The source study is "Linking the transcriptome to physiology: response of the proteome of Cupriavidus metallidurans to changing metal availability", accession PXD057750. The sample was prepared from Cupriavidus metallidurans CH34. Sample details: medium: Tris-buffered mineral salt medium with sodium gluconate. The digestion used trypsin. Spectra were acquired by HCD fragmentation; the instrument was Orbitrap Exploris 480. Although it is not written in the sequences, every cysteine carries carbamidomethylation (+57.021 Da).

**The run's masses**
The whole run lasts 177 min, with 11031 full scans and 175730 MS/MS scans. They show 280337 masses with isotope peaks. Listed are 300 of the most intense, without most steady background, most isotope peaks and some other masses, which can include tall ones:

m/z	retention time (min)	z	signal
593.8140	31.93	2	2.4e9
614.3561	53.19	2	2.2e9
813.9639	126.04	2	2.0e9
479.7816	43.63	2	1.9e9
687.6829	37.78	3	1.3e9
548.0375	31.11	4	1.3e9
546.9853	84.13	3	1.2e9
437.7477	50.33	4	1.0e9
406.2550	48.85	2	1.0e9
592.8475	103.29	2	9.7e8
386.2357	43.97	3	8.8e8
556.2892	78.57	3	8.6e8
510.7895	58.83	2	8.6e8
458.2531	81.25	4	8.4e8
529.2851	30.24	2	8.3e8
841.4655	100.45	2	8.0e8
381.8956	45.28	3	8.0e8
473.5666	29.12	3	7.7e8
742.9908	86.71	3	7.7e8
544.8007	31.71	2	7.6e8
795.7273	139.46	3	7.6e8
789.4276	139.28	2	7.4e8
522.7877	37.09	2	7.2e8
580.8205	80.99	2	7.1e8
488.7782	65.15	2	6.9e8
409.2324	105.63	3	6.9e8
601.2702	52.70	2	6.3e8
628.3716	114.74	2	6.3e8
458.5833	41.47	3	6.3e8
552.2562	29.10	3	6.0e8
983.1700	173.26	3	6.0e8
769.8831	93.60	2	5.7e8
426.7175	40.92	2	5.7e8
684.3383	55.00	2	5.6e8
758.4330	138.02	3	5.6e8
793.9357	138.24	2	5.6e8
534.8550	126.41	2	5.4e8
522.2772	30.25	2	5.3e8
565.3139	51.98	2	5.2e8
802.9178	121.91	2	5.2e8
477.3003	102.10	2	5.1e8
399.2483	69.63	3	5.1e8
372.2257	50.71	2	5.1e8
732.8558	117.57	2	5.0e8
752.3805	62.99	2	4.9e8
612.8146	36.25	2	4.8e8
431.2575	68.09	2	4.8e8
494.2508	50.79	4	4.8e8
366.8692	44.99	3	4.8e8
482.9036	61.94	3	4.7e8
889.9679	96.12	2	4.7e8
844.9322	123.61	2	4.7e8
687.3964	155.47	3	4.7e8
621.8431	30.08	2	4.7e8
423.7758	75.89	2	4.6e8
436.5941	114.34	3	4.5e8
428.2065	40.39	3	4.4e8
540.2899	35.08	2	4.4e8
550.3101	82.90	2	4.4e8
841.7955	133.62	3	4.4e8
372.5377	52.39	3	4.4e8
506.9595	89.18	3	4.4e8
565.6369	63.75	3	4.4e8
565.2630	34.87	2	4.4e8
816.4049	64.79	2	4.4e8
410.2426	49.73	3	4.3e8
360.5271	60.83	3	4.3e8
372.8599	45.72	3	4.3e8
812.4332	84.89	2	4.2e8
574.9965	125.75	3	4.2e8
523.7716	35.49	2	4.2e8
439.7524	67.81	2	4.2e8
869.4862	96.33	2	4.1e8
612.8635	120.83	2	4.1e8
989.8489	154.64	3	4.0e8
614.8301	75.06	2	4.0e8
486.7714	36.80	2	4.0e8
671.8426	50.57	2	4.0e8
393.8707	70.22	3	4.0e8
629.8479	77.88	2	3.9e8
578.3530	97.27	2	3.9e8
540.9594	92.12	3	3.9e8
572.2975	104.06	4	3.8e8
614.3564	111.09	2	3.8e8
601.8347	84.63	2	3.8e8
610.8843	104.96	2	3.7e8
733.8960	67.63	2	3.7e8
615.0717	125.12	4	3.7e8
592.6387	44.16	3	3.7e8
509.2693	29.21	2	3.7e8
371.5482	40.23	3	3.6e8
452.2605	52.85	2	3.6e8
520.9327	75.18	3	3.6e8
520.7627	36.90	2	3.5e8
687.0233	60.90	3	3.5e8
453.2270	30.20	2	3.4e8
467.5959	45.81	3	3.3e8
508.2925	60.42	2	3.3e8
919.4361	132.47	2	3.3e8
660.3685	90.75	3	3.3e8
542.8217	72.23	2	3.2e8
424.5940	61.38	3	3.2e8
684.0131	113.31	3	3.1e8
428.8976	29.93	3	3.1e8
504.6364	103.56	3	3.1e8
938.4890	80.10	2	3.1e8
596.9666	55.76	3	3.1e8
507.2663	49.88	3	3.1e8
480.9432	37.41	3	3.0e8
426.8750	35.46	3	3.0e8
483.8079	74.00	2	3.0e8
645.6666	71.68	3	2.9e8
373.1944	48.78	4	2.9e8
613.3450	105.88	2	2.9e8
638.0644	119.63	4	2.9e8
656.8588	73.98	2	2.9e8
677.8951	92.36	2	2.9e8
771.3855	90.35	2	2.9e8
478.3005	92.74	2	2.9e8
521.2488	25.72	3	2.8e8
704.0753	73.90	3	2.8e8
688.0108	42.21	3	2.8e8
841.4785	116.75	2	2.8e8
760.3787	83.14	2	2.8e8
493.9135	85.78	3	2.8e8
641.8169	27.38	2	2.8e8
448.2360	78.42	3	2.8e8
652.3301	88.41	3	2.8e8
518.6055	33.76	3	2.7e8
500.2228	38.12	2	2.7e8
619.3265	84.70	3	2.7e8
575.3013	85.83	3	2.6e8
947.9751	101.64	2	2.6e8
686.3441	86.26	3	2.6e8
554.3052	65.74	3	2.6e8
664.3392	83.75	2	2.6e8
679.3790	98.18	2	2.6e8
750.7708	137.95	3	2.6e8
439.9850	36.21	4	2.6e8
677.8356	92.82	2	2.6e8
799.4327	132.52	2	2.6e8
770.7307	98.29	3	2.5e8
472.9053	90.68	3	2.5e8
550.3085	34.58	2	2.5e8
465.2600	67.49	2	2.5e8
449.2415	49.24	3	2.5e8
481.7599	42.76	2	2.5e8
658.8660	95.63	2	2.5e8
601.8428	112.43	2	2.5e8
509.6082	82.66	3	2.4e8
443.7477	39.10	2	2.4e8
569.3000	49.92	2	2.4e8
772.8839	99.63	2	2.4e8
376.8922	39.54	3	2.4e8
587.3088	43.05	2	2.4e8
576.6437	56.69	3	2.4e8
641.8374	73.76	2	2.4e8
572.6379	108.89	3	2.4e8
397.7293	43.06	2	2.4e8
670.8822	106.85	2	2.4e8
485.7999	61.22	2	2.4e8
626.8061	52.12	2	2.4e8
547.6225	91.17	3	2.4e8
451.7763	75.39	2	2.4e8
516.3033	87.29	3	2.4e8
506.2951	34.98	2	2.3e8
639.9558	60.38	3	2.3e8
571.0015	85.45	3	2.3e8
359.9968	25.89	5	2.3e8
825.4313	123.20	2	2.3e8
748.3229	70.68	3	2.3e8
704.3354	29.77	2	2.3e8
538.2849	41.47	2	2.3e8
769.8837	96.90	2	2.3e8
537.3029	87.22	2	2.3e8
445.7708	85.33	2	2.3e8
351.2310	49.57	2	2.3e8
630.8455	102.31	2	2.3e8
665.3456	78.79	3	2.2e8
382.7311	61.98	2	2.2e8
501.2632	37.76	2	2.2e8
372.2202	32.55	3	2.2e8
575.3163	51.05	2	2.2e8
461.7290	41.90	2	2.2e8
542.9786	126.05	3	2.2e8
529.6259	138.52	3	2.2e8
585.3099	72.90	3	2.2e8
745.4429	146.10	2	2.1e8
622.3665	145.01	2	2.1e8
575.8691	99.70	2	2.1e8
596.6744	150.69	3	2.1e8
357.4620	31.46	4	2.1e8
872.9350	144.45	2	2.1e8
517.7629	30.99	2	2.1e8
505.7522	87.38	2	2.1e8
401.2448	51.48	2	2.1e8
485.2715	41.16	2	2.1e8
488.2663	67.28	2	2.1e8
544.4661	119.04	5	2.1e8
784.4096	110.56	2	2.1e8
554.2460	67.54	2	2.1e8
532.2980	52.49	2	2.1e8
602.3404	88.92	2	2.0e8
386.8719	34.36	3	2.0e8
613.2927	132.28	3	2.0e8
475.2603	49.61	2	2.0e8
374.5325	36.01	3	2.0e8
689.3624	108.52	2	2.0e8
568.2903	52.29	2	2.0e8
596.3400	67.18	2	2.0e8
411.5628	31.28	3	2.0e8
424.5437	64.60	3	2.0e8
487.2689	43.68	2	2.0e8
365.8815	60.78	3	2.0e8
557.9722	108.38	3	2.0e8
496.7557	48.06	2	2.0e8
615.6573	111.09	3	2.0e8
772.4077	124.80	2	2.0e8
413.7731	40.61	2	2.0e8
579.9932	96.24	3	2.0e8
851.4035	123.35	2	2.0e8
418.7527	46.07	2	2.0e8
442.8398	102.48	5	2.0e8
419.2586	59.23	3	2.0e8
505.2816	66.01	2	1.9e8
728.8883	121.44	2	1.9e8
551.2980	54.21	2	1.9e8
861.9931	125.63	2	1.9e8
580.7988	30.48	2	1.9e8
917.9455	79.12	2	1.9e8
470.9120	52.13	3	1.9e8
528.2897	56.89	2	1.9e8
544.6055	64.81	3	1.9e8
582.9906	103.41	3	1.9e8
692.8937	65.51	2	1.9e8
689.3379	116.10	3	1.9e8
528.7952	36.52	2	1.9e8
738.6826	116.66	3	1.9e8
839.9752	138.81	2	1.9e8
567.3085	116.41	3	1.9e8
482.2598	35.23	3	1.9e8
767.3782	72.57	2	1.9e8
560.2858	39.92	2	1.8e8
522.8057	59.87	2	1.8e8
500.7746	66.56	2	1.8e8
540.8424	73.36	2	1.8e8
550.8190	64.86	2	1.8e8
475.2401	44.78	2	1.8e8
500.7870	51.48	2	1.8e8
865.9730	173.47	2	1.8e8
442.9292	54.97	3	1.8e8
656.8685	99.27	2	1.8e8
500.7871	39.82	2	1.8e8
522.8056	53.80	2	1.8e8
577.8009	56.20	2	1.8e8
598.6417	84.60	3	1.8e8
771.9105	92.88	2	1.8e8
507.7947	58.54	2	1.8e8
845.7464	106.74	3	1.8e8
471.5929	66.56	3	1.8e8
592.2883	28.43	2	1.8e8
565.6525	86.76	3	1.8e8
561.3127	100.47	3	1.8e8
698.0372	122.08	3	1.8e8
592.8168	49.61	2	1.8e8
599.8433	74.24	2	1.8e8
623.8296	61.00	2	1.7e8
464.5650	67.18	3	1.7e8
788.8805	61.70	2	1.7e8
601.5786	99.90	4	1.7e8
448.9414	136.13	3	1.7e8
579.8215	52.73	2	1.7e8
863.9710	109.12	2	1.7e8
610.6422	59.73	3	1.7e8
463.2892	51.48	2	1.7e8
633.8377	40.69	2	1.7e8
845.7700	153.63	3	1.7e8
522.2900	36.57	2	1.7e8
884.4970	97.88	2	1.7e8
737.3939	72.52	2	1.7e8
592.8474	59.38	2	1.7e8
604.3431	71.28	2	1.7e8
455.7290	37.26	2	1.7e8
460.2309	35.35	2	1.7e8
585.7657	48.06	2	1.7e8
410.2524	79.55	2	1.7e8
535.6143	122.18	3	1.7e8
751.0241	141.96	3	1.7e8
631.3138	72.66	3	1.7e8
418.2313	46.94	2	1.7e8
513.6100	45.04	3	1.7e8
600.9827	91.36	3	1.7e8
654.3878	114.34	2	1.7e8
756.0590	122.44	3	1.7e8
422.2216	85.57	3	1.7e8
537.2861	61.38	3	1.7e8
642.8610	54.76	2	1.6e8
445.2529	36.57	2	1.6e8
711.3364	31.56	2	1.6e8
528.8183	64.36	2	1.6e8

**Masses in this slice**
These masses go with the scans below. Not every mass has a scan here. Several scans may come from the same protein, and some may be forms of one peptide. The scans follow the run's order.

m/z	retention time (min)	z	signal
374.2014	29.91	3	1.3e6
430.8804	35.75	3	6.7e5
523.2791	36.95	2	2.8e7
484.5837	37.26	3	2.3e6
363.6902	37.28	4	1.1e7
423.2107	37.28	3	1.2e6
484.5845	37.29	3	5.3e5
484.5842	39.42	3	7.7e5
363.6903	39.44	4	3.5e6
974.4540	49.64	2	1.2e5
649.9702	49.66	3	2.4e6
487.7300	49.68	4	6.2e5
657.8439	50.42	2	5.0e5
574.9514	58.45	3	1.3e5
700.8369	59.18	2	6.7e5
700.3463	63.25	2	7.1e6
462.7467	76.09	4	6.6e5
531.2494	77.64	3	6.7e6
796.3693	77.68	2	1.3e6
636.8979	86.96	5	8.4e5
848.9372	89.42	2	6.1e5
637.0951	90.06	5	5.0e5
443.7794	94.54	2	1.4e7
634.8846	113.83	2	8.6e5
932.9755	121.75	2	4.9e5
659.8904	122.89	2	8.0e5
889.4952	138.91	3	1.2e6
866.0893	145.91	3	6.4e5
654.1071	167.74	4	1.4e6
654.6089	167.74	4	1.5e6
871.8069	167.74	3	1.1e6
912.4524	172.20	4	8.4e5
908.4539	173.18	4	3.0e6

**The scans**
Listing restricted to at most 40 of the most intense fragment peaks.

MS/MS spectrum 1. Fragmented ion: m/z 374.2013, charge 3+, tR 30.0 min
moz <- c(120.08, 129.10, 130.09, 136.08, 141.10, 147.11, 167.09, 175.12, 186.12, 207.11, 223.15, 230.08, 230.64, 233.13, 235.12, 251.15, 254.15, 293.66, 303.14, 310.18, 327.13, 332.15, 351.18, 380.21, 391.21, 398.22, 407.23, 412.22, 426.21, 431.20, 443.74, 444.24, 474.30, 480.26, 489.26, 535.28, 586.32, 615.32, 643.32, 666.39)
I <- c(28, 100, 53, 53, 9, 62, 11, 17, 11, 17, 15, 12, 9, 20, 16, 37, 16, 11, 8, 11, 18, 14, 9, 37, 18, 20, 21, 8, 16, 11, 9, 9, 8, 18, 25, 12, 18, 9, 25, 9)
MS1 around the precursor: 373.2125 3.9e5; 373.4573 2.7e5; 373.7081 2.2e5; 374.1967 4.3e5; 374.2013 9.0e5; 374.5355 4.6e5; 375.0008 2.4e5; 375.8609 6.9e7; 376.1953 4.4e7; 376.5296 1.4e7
Peak annotations: nothing assigned
Call: unidentified

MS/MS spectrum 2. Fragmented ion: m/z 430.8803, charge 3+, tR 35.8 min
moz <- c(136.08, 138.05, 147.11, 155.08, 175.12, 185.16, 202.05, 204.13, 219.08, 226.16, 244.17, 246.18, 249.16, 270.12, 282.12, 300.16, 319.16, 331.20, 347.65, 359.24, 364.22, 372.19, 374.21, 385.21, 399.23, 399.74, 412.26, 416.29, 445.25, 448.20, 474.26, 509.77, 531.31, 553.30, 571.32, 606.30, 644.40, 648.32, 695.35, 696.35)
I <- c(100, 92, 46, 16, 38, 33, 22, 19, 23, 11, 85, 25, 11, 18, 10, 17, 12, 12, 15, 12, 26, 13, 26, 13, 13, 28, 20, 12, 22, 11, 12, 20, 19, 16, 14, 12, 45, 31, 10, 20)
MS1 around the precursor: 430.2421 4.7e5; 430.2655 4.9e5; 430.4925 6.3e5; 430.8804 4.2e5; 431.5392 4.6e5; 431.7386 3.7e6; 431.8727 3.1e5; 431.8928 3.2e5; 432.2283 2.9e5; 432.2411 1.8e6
Peak annotations: y1 = 175.12, y3 = 359.24, y5 = 606.30, y6 2+ = 372.19, a2 = 249.16, Y immonium = 136.08
Call: LYVGDHCSAIR
Probability: 70%
Alternatives: another sequence or form (confidence 30%)

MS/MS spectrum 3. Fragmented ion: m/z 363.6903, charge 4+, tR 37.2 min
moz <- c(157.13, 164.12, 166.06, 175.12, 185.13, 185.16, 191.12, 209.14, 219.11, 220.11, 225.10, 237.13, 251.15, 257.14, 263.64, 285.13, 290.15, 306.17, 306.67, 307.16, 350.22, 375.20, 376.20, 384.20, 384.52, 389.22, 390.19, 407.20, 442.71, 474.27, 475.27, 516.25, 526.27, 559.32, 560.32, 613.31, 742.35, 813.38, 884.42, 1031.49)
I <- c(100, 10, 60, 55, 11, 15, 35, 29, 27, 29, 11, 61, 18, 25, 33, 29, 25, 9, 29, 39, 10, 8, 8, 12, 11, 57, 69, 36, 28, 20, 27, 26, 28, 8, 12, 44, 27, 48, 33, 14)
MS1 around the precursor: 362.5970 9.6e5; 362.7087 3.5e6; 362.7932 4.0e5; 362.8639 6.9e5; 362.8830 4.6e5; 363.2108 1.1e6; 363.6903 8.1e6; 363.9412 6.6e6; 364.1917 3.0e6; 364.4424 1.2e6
Peak annotations: y1 = 175.12, y2 = 290.15, y3 = 389.22, y4 = 526.27, y4 2+ = 263.64, y5 = 613.31, y5 2+ = 307.16, y6 = 742.35, y7 = 813.38, y7 2+ = 407.20, y8 = 884.42, y8 2+ = 442.71, y9 = 1031.49, y9 2+ = 516.25, y10 3+ = 390.19, b2 = 185.13, a2 = 157.13, int(FA-CO) = 191.12, int(VH-CO) = 209.14, int(FA) = 219.11, int(SH) = 225.10, int(VH) = 237.13, int(HF-CO) = 257.14, int(HF) = 285.13, int(IVH) = 350.22
Call: AIVHFAAESHVDR
Probability: 99%

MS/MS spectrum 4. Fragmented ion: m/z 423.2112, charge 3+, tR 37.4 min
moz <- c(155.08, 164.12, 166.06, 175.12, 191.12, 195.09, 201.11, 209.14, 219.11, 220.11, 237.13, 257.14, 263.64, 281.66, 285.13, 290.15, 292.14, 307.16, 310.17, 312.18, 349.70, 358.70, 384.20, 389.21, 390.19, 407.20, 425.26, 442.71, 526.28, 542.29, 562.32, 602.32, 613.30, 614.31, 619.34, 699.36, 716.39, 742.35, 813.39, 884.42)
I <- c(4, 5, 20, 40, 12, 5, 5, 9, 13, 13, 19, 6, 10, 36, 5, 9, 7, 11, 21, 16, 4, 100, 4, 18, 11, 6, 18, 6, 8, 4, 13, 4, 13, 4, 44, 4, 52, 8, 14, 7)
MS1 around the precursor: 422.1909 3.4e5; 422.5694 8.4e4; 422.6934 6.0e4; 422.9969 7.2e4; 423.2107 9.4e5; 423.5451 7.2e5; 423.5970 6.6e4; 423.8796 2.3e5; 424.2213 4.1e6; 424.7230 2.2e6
Compared with scan 3, this peptide measures about 184.12 Da lighter. The two peak together, so the shorter may have broken off the longer in the ion source. Recurring here: scan 3's y3, y5, y5 2+, y7, y7 2+, y8, y8 2+ and y10 3+.
Peak annotations: y1 = 175.12, y2 = 290.15, y3 = 389.21, y5 = 613.30, y5 2+ = 307.16, y7 = 813.39, y7 2+ = 407.20, y8 = 884.42, y8 2+ = 442.71, y10 3+ = 390.19, b2 = 237.13, b3 = 384.20, b5 = 526.28, b5 2+ = 263.64, b7 = 742.35, a2 = 209.14
Call: VHFAAESHVDR
Probability: 99%

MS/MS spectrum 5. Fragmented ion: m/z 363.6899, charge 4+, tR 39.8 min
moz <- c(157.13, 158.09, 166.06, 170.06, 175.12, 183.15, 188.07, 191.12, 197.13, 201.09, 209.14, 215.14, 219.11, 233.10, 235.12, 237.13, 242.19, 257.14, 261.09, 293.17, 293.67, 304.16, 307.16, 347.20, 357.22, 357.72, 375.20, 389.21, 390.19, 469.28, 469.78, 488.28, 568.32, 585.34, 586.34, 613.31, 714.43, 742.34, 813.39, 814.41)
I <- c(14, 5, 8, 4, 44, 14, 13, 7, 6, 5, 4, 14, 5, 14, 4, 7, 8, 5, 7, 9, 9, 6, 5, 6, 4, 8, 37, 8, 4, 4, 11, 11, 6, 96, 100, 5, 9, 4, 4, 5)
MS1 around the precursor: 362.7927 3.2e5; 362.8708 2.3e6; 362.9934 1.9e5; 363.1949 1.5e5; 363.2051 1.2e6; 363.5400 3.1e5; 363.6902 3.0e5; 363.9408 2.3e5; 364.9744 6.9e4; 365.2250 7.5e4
The same precursor as scan 3, but 3 min later. Shared peaks include scan 3's y1, y3, y5, y5 2+, y6, y7 and y10 3+.
Peak annotations: y1 = 175.12, y3 = 389.21, y5 = 613.31, y5 2+ = 307.16, y6 = 742.34, y7 = 813.39, y10 3+ = 390.19, b5 = 568.32, y1-NH3 = 158.09, a2 = 157.13
Call: AIVHFAAESHVDR
Probability: 99%

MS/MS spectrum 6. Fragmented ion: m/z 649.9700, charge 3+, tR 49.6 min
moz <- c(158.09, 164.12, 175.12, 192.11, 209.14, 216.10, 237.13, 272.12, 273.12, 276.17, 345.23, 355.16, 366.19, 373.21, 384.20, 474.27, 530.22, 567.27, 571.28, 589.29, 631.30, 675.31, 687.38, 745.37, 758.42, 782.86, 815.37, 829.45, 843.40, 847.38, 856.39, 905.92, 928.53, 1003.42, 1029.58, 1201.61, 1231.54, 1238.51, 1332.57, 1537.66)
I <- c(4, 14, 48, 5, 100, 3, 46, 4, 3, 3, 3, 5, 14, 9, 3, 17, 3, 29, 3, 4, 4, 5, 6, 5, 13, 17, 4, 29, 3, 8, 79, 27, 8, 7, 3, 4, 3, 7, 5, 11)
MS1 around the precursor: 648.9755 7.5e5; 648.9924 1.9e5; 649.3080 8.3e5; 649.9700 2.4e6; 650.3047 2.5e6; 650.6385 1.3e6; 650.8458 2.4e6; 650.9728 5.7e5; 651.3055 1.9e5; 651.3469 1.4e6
Peak annotations: y1 = 175.12, y4 = 474.27, y5 = 589.29, y9 2+ = 567.27, y11 2+ = 675.31, y13 2+ = 782.86, y14 2+ = 856.39, y15 2+ = 905.92, b2 = 237.13, b3 = 384.20, b7 = 815.37, y1-NH3 = 158.09, y2-NH3 = 273.12, y5-H2O = 571.28, y7-NH3 = 843.40, y8-NH3 = 1003.42, y10-NH3 = 1231.54, y11-NH3 = 1332.57, y14-H2O 2+ = 847.38, b3-H2O = 366.19, a2 = 209.14, int(SQ) = 216.10
Call: HVFSQTDICDRDALDR
Probability: 99%
Apparently also in the isolation window: VGDTVAAQVDAVR (2+), giving b3 = 272.12, y3 = 345.23, y6 = 687.38, y7 = 758.42, y8 = 829.45, y9 = 928.53, y12 = 1201.61

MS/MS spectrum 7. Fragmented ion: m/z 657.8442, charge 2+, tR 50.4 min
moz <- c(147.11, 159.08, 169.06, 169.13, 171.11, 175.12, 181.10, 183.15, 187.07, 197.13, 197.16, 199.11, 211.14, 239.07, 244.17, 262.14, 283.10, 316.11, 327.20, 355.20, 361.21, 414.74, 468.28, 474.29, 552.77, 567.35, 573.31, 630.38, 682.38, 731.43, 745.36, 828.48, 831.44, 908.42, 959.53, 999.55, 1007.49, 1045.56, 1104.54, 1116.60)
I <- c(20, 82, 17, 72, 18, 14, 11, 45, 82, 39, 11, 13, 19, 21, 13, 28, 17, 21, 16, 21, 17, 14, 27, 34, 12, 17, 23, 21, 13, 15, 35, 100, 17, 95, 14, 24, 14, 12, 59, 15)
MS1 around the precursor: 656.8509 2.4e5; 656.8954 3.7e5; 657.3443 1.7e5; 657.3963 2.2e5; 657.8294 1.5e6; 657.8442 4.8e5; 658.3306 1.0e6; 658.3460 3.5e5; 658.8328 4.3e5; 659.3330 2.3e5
Peak annotations: y1 = 175.12, y5 = 573.31, y7 = 745.36, y8 = 908.42, y9 = 1007.49, y10 = 1104.54, y10 2+ = 552.77, b2 = 211.14, a2 = 183.15
Call: PLPVYGDGQNVR
Probability: 99%

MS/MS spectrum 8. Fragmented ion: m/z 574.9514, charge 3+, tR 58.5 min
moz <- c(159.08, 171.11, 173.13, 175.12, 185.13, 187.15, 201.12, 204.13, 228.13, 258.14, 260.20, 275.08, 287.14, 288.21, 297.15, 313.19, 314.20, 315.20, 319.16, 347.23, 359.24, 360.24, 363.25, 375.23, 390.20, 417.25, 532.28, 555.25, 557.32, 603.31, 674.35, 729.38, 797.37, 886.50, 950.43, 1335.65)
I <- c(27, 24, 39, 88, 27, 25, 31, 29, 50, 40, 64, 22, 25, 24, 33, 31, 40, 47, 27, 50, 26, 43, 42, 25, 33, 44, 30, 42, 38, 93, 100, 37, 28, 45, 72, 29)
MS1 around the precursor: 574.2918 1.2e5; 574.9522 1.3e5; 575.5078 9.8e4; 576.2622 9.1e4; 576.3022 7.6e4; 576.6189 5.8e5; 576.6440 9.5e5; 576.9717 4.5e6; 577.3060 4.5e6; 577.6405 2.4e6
Peak annotations: y1 = 175.12, y3 = 417.25, y5 = 603.31, y6 = 674.35, b2 = 171.11, b10 = 950.43
Call: AVLDHNAGGDVAADLER
Probability: 90%

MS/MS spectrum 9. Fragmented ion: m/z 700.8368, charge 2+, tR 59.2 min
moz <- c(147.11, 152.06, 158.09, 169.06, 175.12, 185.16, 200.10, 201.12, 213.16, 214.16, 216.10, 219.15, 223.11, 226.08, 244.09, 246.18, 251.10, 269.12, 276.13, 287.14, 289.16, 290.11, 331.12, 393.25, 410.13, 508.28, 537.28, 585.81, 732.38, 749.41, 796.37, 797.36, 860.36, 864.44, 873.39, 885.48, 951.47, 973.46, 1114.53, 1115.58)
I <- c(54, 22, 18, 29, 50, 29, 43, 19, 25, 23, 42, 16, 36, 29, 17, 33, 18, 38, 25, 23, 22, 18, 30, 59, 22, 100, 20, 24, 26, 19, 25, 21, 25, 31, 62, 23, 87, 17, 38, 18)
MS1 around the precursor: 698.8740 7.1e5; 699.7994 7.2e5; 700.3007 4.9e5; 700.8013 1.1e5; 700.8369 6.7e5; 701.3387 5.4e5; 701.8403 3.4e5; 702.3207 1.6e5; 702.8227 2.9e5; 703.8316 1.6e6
Peak annotations: y1 = 147.11, y2 = 246.18, y3 = 393.25, y4 = 508.28, y6 = 749.41, y7 = 864.44, y8 = 951.47, y9 = 1114.53, b3 = 200.10, b4 = 287.14, y6-NH3 = 732.38, b4-H2O = 269.12, int(AGS) = 216.10, int(SY-CO) = 223.11, int(DQ) = 244.09, int(SY) = 251.10, int(SDQ) = 331.12
Call: AAGSYSDQIN(deam)FVK
Probability: 99%

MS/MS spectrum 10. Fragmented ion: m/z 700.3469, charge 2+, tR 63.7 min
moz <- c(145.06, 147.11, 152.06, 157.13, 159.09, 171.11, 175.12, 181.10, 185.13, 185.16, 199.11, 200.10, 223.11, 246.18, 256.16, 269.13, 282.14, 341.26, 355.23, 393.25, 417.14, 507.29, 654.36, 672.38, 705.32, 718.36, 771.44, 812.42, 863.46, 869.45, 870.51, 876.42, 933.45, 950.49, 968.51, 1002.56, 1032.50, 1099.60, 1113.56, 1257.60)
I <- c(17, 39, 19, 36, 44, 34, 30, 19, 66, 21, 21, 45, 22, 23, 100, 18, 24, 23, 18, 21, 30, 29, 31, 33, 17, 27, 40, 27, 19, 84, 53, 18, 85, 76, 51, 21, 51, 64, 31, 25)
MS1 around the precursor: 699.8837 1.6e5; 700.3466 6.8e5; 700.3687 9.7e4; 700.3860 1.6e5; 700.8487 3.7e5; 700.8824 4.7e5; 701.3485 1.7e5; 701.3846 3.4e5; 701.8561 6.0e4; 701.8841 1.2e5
Compared with scan 9, the neutral mass is about 0.98 Da lighter. Shared peaks include scan 9's b3, y1, y2 and y3. Shifted by that mass: that scan's y4 to 507.29, y7 to 863.46, y8 to 950.49, y9 to 1113.56.
Peak annotations: y1 = 147.11, y2 = 246.18, y3 = 393.25, y4 = 507.29, y7 = 863.46, y8 = 950.49, y9 = 1113.56, y11 = 1257.60, b3 = 200.10, b4-H2O = 269.13
Call: AAGSYSDQINFVK
Probability: 99%

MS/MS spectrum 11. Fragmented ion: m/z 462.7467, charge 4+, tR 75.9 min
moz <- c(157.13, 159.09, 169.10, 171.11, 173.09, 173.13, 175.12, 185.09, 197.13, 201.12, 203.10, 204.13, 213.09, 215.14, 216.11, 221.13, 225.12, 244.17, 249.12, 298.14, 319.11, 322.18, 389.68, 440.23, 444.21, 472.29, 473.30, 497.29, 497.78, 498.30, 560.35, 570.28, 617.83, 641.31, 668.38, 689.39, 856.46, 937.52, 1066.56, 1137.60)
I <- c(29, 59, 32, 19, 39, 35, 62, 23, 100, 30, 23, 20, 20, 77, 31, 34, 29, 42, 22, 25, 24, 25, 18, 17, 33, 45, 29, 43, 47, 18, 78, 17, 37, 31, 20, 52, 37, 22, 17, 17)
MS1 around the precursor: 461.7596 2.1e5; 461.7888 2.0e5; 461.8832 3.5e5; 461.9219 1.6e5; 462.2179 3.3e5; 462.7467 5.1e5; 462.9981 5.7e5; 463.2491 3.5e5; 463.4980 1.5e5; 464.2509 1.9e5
Peak annotations: y5 = 560.35, y6 = 689.39, y8 = 937.52, y9 = 1066.56, y10 = 1137.60, y11 2+ = 617.83, b2-H2O = 225.12, a2 = 215.14, int(PAE) = 298.14, W immonium = 159.09
Call: ELGWKPAETFESGLRK
Probability: 90%

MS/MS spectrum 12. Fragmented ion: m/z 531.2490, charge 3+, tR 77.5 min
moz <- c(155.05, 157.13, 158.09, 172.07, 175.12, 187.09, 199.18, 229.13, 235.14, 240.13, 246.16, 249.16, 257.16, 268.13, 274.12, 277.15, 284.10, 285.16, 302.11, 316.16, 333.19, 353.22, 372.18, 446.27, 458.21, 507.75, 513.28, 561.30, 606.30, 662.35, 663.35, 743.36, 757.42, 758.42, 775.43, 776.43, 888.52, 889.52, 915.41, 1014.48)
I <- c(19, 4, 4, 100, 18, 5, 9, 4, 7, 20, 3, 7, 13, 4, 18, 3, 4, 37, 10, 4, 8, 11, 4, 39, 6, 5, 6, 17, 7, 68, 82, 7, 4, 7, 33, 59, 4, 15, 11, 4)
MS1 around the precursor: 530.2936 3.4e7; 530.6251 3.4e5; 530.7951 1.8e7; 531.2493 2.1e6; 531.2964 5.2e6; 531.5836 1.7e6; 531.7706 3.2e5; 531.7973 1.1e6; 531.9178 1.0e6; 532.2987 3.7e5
Peak annotations: y1 = 175.12, y4 = 446.27, y5 = 606.30, y6 = 743.36, y6 2+ = 372.18, y8 = 915.41, y8 2+ = 458.21, y9 = 1014.48, y9 2+ = 507.75, b2 = 302.11, y1-NH3 = 158.09, b2-H2O = 284.10, a2 = 274.12
Call: DWLYVGDHCSAIR
Probability: 98%
Apparently also in the isolation window: GNLLTDLSAR (2+), giving b2 = 172.07, y2 = 246.16, b3 = 285.16, y3 = 333.19, y5 = 561.30, y6 = 662.35, y7 = 775.43, y8 = 888.52

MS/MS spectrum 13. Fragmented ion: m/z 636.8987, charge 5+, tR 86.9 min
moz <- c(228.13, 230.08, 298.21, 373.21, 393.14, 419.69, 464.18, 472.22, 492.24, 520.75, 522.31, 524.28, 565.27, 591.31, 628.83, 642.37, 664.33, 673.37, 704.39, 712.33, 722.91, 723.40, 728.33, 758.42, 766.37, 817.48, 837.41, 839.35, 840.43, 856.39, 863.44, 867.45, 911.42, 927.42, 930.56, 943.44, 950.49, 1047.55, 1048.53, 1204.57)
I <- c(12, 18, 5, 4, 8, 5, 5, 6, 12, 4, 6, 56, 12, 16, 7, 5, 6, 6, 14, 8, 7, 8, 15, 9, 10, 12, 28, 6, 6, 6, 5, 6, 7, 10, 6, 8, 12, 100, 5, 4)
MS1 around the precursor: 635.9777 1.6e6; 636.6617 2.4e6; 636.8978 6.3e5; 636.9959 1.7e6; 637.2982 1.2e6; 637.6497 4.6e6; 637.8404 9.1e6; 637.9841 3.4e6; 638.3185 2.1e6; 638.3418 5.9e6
Peak annotations: y3 = 373.21, y21 2+ = 1204.57, b8 = 943.44, b8 2+ = 472.22, b9 2+ = 520.75
Call: AYHHTYGLPVLTTNCSNNYGPYHFPEK
Probability: 60%
Alternatives: another sequence or form (confidence 40%)
Apparently also in the isolation window: DNYAVGDDKLLIVTTDR (3+), giving b2 = 230.08, b3 = 393.14, b4 = 464.18, y4 = 492.24, y5 = 591.31, y6 = 704.39, y7 = 817.48, y8 = 930.56

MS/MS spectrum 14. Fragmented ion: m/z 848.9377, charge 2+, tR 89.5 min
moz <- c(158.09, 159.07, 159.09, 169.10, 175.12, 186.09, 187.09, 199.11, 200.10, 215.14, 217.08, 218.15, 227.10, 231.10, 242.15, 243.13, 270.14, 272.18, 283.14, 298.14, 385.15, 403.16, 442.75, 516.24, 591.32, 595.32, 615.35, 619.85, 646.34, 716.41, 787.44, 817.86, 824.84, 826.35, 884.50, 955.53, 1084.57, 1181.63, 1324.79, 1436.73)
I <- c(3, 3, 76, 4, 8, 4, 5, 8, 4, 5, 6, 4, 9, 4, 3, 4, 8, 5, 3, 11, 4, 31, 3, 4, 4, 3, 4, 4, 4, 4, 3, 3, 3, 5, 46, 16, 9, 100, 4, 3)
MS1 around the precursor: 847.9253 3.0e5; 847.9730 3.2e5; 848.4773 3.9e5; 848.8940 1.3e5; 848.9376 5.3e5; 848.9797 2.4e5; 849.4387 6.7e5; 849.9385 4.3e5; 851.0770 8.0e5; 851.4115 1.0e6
Peak annotations: y1 = 175.12, y6 = 615.35, y7 = 716.41, y8 = 787.44, y9 = 884.50, y9 2+ = 442.75, y10 = 955.53, y11 = 1084.57, y12 = 1181.63, y12 2+ = 591.32, b2 = 217.08, b3 = 403.16, b4 = 516.24, y1-NH3 = 158.09, b3-H2O = 385.15, int(AP) = 169.10, int(PE-CO) = 199.11, int(PE) = 227.10, int(PAT) = 270.14, int(PEA) = 298.14, W immonium = 159.09
Call: TDWLPEAPATAAAVQR
Probability: 99%

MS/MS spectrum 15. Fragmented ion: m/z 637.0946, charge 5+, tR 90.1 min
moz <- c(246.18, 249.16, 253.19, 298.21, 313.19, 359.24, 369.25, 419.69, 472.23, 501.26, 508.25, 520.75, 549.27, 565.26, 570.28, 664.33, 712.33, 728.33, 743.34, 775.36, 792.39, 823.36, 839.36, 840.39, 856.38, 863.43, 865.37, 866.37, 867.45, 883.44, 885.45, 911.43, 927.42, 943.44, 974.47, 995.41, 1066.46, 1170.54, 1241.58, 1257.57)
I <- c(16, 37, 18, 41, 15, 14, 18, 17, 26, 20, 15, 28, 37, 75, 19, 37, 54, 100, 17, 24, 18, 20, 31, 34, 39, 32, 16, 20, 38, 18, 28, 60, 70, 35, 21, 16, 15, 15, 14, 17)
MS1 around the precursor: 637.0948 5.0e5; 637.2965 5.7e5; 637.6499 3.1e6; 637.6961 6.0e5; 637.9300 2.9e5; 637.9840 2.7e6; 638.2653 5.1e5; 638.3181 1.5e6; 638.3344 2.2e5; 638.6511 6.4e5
Peak annotations: y8 = 974.47, b8 = 943.44, b8 2+ = 472.23, b9 2+ = 520.75, b10 2+ = 570.28, b15-H2O 2+ = 856.38
Call: AYHHTYGLPVLTTN(deam)CSNNYGPYHFPEK
Probability: 20%
Alternatives: AYHHTYGLPVLTTNCSN(deam)NYGPYHFPEK (confidence 20%); AYHHTYGLPVLTTNCSNN(deam)YGPYHFPEK (confidence 15%); another sequence or form (confidence 45%)

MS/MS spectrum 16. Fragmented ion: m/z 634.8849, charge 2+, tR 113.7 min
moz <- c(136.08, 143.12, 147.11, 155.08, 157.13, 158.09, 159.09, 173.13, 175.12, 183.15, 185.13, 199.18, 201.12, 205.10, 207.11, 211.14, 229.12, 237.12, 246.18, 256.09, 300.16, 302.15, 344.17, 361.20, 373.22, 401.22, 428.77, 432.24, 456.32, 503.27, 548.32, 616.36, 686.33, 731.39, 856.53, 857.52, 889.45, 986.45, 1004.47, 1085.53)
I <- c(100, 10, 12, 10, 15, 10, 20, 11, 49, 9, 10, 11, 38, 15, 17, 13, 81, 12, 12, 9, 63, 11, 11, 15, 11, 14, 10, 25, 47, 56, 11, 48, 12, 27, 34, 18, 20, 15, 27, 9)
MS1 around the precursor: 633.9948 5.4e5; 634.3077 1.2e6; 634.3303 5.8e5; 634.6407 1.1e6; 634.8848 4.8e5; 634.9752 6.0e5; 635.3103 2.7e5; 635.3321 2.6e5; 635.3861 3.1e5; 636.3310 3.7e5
Peak annotations: y1 = 147.11, y2 = 246.18, y4 = 456.32, y8 = 856.53, y8 2+ = 428.77, b2 = 229.12, b3 = 300.16, a2 = 201.12, int(PGF) = 302.15, int(PGFV) = 401.22
Call: VEALPGFVPIVK
Probability: 99%

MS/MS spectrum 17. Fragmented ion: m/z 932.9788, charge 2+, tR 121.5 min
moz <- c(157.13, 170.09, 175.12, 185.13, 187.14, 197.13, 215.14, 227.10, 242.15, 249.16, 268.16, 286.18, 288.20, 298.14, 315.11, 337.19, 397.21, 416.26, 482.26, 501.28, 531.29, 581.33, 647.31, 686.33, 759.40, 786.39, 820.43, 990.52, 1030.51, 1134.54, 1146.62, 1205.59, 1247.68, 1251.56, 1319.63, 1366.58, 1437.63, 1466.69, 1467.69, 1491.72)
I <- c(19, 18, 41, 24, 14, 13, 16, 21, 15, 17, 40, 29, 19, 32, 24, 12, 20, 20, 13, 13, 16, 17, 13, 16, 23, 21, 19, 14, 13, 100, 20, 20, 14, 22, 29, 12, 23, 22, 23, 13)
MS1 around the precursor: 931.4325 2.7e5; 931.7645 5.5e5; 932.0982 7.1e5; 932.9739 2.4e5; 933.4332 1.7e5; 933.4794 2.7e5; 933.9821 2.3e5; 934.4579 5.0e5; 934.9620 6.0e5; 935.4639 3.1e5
Peak annotations: y1 = 175.12, y4 = 416.26, y5 = 531.29, y7 = 759.40, y10 = 1134.54, y11 = 1205.59, y12 = 1319.63, y13 = 1466.69, b2 = 185.13, b3 = 286.18, b3-H2O = 268.16, a2 = 157.13, int(TL-CO) = 187.14, int(TL-H2O) = 197.13, int(TL) = 215.14, int(AVA) = 242.15, y13 isotope = 1467.69
Call: IATLFNAPYDLDDAVAR
Probability: 99%

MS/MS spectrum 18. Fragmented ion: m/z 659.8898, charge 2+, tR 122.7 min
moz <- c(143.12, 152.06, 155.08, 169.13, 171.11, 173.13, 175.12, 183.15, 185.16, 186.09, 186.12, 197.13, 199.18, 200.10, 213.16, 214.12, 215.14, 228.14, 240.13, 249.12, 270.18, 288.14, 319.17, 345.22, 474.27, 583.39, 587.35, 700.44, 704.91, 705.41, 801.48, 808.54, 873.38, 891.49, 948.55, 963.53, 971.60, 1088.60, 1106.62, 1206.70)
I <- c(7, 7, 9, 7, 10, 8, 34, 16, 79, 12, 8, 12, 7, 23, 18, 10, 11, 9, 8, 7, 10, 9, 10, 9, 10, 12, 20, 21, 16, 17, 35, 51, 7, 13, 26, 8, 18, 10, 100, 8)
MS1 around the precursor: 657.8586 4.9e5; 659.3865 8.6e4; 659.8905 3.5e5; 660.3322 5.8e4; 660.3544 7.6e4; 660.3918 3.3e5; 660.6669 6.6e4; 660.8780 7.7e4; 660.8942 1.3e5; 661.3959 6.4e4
Peak annotations: y1 = 175.12, y3 = 345.22, y4 = 474.27, y5 = 587.35, y6 = 700.44, y7 = 801.48, y8 = 948.55, y10 = 1106.62, b2 = 213.16, b3 = 270.18, y10-H2O = 1088.60, a2 = 185.16, int(AV-CO) = 143.12, int(AV) = 171.11, int(TL-H2O) = 197.13, int(TL) = 215.14
Call: IVGTFTLLEAVR
Probability: 99%

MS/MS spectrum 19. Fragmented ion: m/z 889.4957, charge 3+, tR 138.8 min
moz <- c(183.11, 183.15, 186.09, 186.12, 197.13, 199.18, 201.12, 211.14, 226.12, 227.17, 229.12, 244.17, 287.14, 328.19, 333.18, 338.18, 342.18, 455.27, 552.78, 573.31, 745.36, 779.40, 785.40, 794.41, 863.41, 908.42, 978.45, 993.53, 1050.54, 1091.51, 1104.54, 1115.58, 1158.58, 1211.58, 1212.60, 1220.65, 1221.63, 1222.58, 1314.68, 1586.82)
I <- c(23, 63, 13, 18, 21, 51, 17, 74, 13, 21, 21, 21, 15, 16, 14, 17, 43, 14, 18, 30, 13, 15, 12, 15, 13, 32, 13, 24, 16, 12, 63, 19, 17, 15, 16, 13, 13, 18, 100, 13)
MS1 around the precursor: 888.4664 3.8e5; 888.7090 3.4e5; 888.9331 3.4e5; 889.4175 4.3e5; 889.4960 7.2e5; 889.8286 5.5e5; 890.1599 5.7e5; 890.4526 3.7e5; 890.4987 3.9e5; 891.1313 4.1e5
Relative to scan 7, this peptide measures about 1351.79 Da heavier. Shared peaks include that scan's y5, y7, y8, y10 and y10 2+.
Peak annotations: y5 = 573.31, y7 = 745.36, y8 = 908.42, y10 = 1104.54, y10 2+ = 552.78, y12 = 1314.68, y15 = 1586.82, y19 2+ = 993.53, y21 2+ = 1115.58, y23 2+ = 1220.65, b2 = 227.17, y15-NH3 2+ = 785.40, a2 = 199.18, int(LS-H2O) = 183.11, int(IP-CO) = 183.15, int(NA) = 186.09, int(GK) = 186.12, int(PV) = 197.13, int(LS) = 201.12, int(IP) = 211.14, int(TNA) = 287.14, int(PLM) = 342.18, int(IPLM) = 455.27
Call: LIPLMITNALSGKPLPVYGDGQNVR
Probability: 90%

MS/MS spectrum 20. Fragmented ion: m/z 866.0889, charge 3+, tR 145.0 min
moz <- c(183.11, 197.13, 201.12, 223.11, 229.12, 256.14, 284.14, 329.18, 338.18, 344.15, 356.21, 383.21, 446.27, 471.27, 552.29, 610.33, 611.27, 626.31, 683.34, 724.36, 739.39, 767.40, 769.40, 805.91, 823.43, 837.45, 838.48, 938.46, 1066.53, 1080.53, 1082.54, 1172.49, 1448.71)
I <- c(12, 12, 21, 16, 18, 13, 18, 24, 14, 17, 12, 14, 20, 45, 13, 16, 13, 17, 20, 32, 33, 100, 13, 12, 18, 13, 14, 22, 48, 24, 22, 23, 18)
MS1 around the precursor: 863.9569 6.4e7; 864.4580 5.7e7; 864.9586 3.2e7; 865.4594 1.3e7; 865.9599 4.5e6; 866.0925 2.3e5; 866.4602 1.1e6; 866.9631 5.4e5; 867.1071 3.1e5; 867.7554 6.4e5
Peak annotations: y2 = 338.18, y5 = 611.27, y6 = 724.36, y7 = 823.43, y8 = 938.46, y9 = 1066.53, y12 = 1448.71, b2 = 201.12, b3 = 329.18, b2-H2O = 183.11
Call: TVQWYLDNQPWVQDVISGEYR
Probability: 90%

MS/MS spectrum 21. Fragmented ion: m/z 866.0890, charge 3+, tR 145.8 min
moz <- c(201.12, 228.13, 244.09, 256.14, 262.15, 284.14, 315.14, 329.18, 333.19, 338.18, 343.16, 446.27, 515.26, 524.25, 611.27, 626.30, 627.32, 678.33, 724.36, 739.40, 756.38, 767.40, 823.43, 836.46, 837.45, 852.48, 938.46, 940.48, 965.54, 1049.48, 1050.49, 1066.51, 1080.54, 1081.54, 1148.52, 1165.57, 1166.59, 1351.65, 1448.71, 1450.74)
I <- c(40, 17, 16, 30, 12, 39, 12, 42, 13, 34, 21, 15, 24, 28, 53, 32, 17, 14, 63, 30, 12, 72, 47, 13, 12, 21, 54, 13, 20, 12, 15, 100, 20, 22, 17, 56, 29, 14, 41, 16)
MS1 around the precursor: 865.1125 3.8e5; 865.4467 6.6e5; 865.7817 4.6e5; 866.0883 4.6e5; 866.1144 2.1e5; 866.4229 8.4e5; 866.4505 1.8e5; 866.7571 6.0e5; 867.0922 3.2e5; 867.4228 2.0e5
Same precursor as scan 20. Recurring here: scan 20's b3, y2, y5, y6, y7, y8, y9 and y12.
Peak annotations: y2 = 338.18, y4 = 524.25, y5 = 611.27, y6 = 724.36, y7 = 823.43, y8 = 938.46, y9 = 1066.51, y10 = 1165.57, y11 = 1351.65, y12 = 1448.71, b2 = 201.12, b3 = 329.18, b4 = 515.26, b5 = 678.33, b9 = 1148.52, y9-NH3 = 1049.48, int(VQ) = 228.13, int(QD) = 244.09, int(PW-CO) = 256.14, int(PW) = 284.14, int(QW) = 315.14, int(LDN) = 343.16, y9-NH3 isotope = 1050.49
Call: TVQWYLDNQPWVQDVISGEYR
Probability: 99%

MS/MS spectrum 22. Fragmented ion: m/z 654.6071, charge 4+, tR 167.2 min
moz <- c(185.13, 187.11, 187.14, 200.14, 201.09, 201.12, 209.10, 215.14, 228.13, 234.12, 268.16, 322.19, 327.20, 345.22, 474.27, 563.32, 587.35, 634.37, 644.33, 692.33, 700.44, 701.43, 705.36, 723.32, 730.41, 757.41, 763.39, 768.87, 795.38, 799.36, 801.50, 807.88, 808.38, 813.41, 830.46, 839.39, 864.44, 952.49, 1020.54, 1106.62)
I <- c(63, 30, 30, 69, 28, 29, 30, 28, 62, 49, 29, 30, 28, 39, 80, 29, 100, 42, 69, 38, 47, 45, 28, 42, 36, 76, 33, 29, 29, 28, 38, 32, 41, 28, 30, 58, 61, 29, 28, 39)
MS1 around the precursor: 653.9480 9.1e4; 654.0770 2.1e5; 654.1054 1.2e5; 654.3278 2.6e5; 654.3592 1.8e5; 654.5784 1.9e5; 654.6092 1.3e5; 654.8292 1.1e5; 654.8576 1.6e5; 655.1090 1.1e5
Peak annotations: y3 = 345.22, y4 = 474.27, y5 = 587.35, y6 = 700.44, y10 = 1106.62, b2 = 201.12, b7 = 692.33, b8 = 839.39, b9 = 952.49, int(NIV) = 327.20
Call: SIHGPAEFIQTNIVGTFTLLEAVR with an M+2 precursor
Probability: 85%
Alternatives: another sequence or form (confidence 15%)

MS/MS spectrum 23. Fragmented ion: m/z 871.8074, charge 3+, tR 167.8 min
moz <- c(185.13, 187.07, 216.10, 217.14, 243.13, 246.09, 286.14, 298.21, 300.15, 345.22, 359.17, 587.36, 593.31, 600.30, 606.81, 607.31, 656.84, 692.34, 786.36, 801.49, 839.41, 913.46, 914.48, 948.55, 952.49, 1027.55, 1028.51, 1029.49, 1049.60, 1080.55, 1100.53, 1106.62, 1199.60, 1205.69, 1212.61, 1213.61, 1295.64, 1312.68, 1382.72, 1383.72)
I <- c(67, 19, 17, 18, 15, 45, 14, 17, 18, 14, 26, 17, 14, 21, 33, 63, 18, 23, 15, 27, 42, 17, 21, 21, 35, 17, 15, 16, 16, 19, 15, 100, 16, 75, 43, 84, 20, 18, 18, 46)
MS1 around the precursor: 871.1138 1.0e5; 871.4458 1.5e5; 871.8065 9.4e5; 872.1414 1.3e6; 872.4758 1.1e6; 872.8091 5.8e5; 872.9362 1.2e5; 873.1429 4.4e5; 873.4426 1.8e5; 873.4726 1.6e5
Relative to scan 18, this peptide measures about 1294.64 Da heavier. The peaks in common include that scan's y3, y5, y7, y8 and y10.
Peak annotations: y3 = 345.22, y5 = 587.36, y7 = 801.49, y8 = 948.55, y9 = 1049.60, y10 = 1106.62, y11 = 1205.69, b7 = 692.34, b8 = 839.41, b9 = 952.49, b10 = 1080.55, b12 = 1295.64, int(EAV) = 300.15
Call: SIHGPAEFIQTNIVGTFTLLEAVR
Probability: 99%

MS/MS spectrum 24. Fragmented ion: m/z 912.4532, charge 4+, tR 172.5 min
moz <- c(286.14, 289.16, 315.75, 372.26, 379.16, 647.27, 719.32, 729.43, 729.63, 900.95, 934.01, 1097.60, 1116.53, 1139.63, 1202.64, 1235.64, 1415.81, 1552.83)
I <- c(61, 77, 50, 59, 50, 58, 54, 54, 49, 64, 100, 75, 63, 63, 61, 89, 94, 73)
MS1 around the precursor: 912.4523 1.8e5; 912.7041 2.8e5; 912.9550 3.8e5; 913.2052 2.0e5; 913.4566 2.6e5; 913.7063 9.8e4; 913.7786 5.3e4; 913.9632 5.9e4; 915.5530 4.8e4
Peak annotations: y3 = 372.26, y12 = 1415.81, y13 = 1552.83, y19 2+ = 1097.60, y21 2+ = 1235.64, b3 = 286.14, b20 2+ = 1116.53, b6-NH3 = 647.27
Call: VGETYNVGGWNEM(ox)TNLDVVHTICSLLDQLKPK
Probability: 60%
Alternatives: another sequence or form (confidence 40%)

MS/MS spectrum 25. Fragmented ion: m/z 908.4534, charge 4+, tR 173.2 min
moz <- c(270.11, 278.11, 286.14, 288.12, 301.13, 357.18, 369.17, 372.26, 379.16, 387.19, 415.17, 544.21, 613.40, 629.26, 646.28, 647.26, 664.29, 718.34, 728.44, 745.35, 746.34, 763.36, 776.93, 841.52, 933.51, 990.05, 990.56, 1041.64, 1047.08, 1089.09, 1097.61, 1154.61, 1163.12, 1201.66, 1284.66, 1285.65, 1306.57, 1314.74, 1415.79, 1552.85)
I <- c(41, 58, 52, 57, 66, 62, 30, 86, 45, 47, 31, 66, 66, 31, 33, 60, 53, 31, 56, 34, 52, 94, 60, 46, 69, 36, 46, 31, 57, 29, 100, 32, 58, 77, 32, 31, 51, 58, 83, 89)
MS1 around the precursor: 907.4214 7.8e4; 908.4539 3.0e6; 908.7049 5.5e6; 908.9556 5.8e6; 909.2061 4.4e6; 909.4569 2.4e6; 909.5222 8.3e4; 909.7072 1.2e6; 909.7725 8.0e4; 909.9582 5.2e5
Peak annotations: y3 = 372.26, y5 = 613.40, y7 = 841.52, y9 = 1041.64, y10 = 1201.66, y11 = 1314.74, y12 = 1415.79, y13 = 1552.85, y13 2+ = 776.93, y16 2+ = 933.51, y17 2+ = 990.05, y18 2+ = 1047.08, y19 2+ = 1097.61, y20 2+ = 1163.12, y22 2+ = 1284.66, b3 = 286.14, b4 = 387.19, b6 = 664.29, b7 = 763.36, b12 = 1306.57, y19-NH3 2+ = 1089.09, y20-NH3 2+ = 1154.61, b4-H2O = 369.17, b6-H2O = 646.28, b6-NH3 = 647.26, b7-H2O = 745.35, b7-NH3 = 746.34, int(GET-H2O) = 270.11, int(YN) = 278.11, int(GET) = 288.12, int(WN) = 301.13, int(LDQ) = 357.18, int(TYN) = 379.16, int(GGWN) = 415.17
Call: VGETYNVGGWNEMTNLDVVHTICSLLDQLKPK
Probability: 99%

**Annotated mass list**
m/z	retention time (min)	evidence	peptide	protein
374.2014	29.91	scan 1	unknown	-
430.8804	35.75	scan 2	LYVGDHCSAIR (uncertain)	rfbB, if the peptide is right
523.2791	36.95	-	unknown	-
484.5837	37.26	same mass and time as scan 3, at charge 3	AIVHFAAESHVDR	rfbB
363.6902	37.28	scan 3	AIVHFAAESHVDR	rfbB
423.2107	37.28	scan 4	VHFAAESHVDR	rfbB
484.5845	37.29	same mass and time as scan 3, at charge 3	AIVHFAAESHVDR	rfbB
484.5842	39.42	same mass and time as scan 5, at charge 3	AIVHFAAESHVDR	rfbB
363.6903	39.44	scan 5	AIVHFAAESHVDR	rfbB
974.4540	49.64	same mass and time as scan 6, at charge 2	HVFSQTDICDRDALDR	rfbB
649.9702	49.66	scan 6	HVFSQTDICDRDALDR	rfbB
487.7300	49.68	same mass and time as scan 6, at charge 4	HVFSQTDICDRDALDR	rfbB
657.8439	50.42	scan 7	PLPVYGDGQNVR	rfbB
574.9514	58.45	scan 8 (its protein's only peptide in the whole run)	AVLDHNAGGDVAADLER	fliS (rests on one peptide)
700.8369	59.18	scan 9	AAGSYSDQIN(deam)FVK	rfbB
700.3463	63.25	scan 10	AAGSYSDQINFVK	rfbB
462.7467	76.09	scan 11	ELGWKPAETFESGLRK	rfbB
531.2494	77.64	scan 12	DWLYVGDHCSAIR	rfbB
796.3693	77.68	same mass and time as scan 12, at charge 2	DWLYVGDHCSAIR	rfbB
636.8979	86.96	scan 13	AYHHTYGLPVLTTNCSNNYGPYHFPEK (uncertain)	rfbB, if the peptide is right
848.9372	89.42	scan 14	TDWLPEAPATAAAVQR	Glutathione S-transferase (Q1LG07)
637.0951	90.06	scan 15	AYHHTYGLPVLTTN(deam)CSNNYGPYHFPEK (only a guess)	rfbB, if the peptide is right
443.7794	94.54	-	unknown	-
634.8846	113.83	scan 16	VEALPGFVPIVK	Glutathione S-transferase (Q1LG07)
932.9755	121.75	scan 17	IATLFNAPYDLDDAVAR	Glutathione S-transferase (Q1LG07)
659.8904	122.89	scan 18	IVGTFTLLEAVR	rfbB
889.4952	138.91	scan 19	LIPLMITNALSGKPLPVYGDGQNVR	rfbB
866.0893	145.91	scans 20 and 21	TVQWYLDNQPWVQDVISGEYR	rfbB
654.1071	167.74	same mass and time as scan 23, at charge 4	SIHGPAEFIQTNIVGTFTLLEAVR	rfbB
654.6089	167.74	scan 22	SIHGPAEFIQTNIVGTFTLLEAVR with an M+2 precursor	rfbB
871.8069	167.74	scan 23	SIHGPAEFIQTNIVGTFTLLEAVR	rfbB
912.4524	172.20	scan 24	VGETYNVGGWNEM(ox)TNLDVVHTICSLLDQLKPK (uncertain)	rfbB, if the peptide is right
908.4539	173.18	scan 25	VGETYNVGGWNEMTNLDVVHTICSLLDQLKPK	rfbB

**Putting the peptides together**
- Scans 3, 4, 5, 6, 7, 9, 10, 11, 12, 18, 19, 20, 21, 22, 23 and 25: 12 peptides of dTDP-glucose 4,6-dehydratase (rfbB, Q1LJR8). These scans cover residues 54-69, 78-114, 201-238, 246-290 and 309-345 of its 354 residues. Scans 2, 13, 15 and 24 may belong here too.
- Scans 14, 16 and 17: 3 peptides of Glutathione S-transferase (Rmet_4051, Q1LG07). These scans cover residues 99-114, 132-148 and 205-216 of its 223 residues.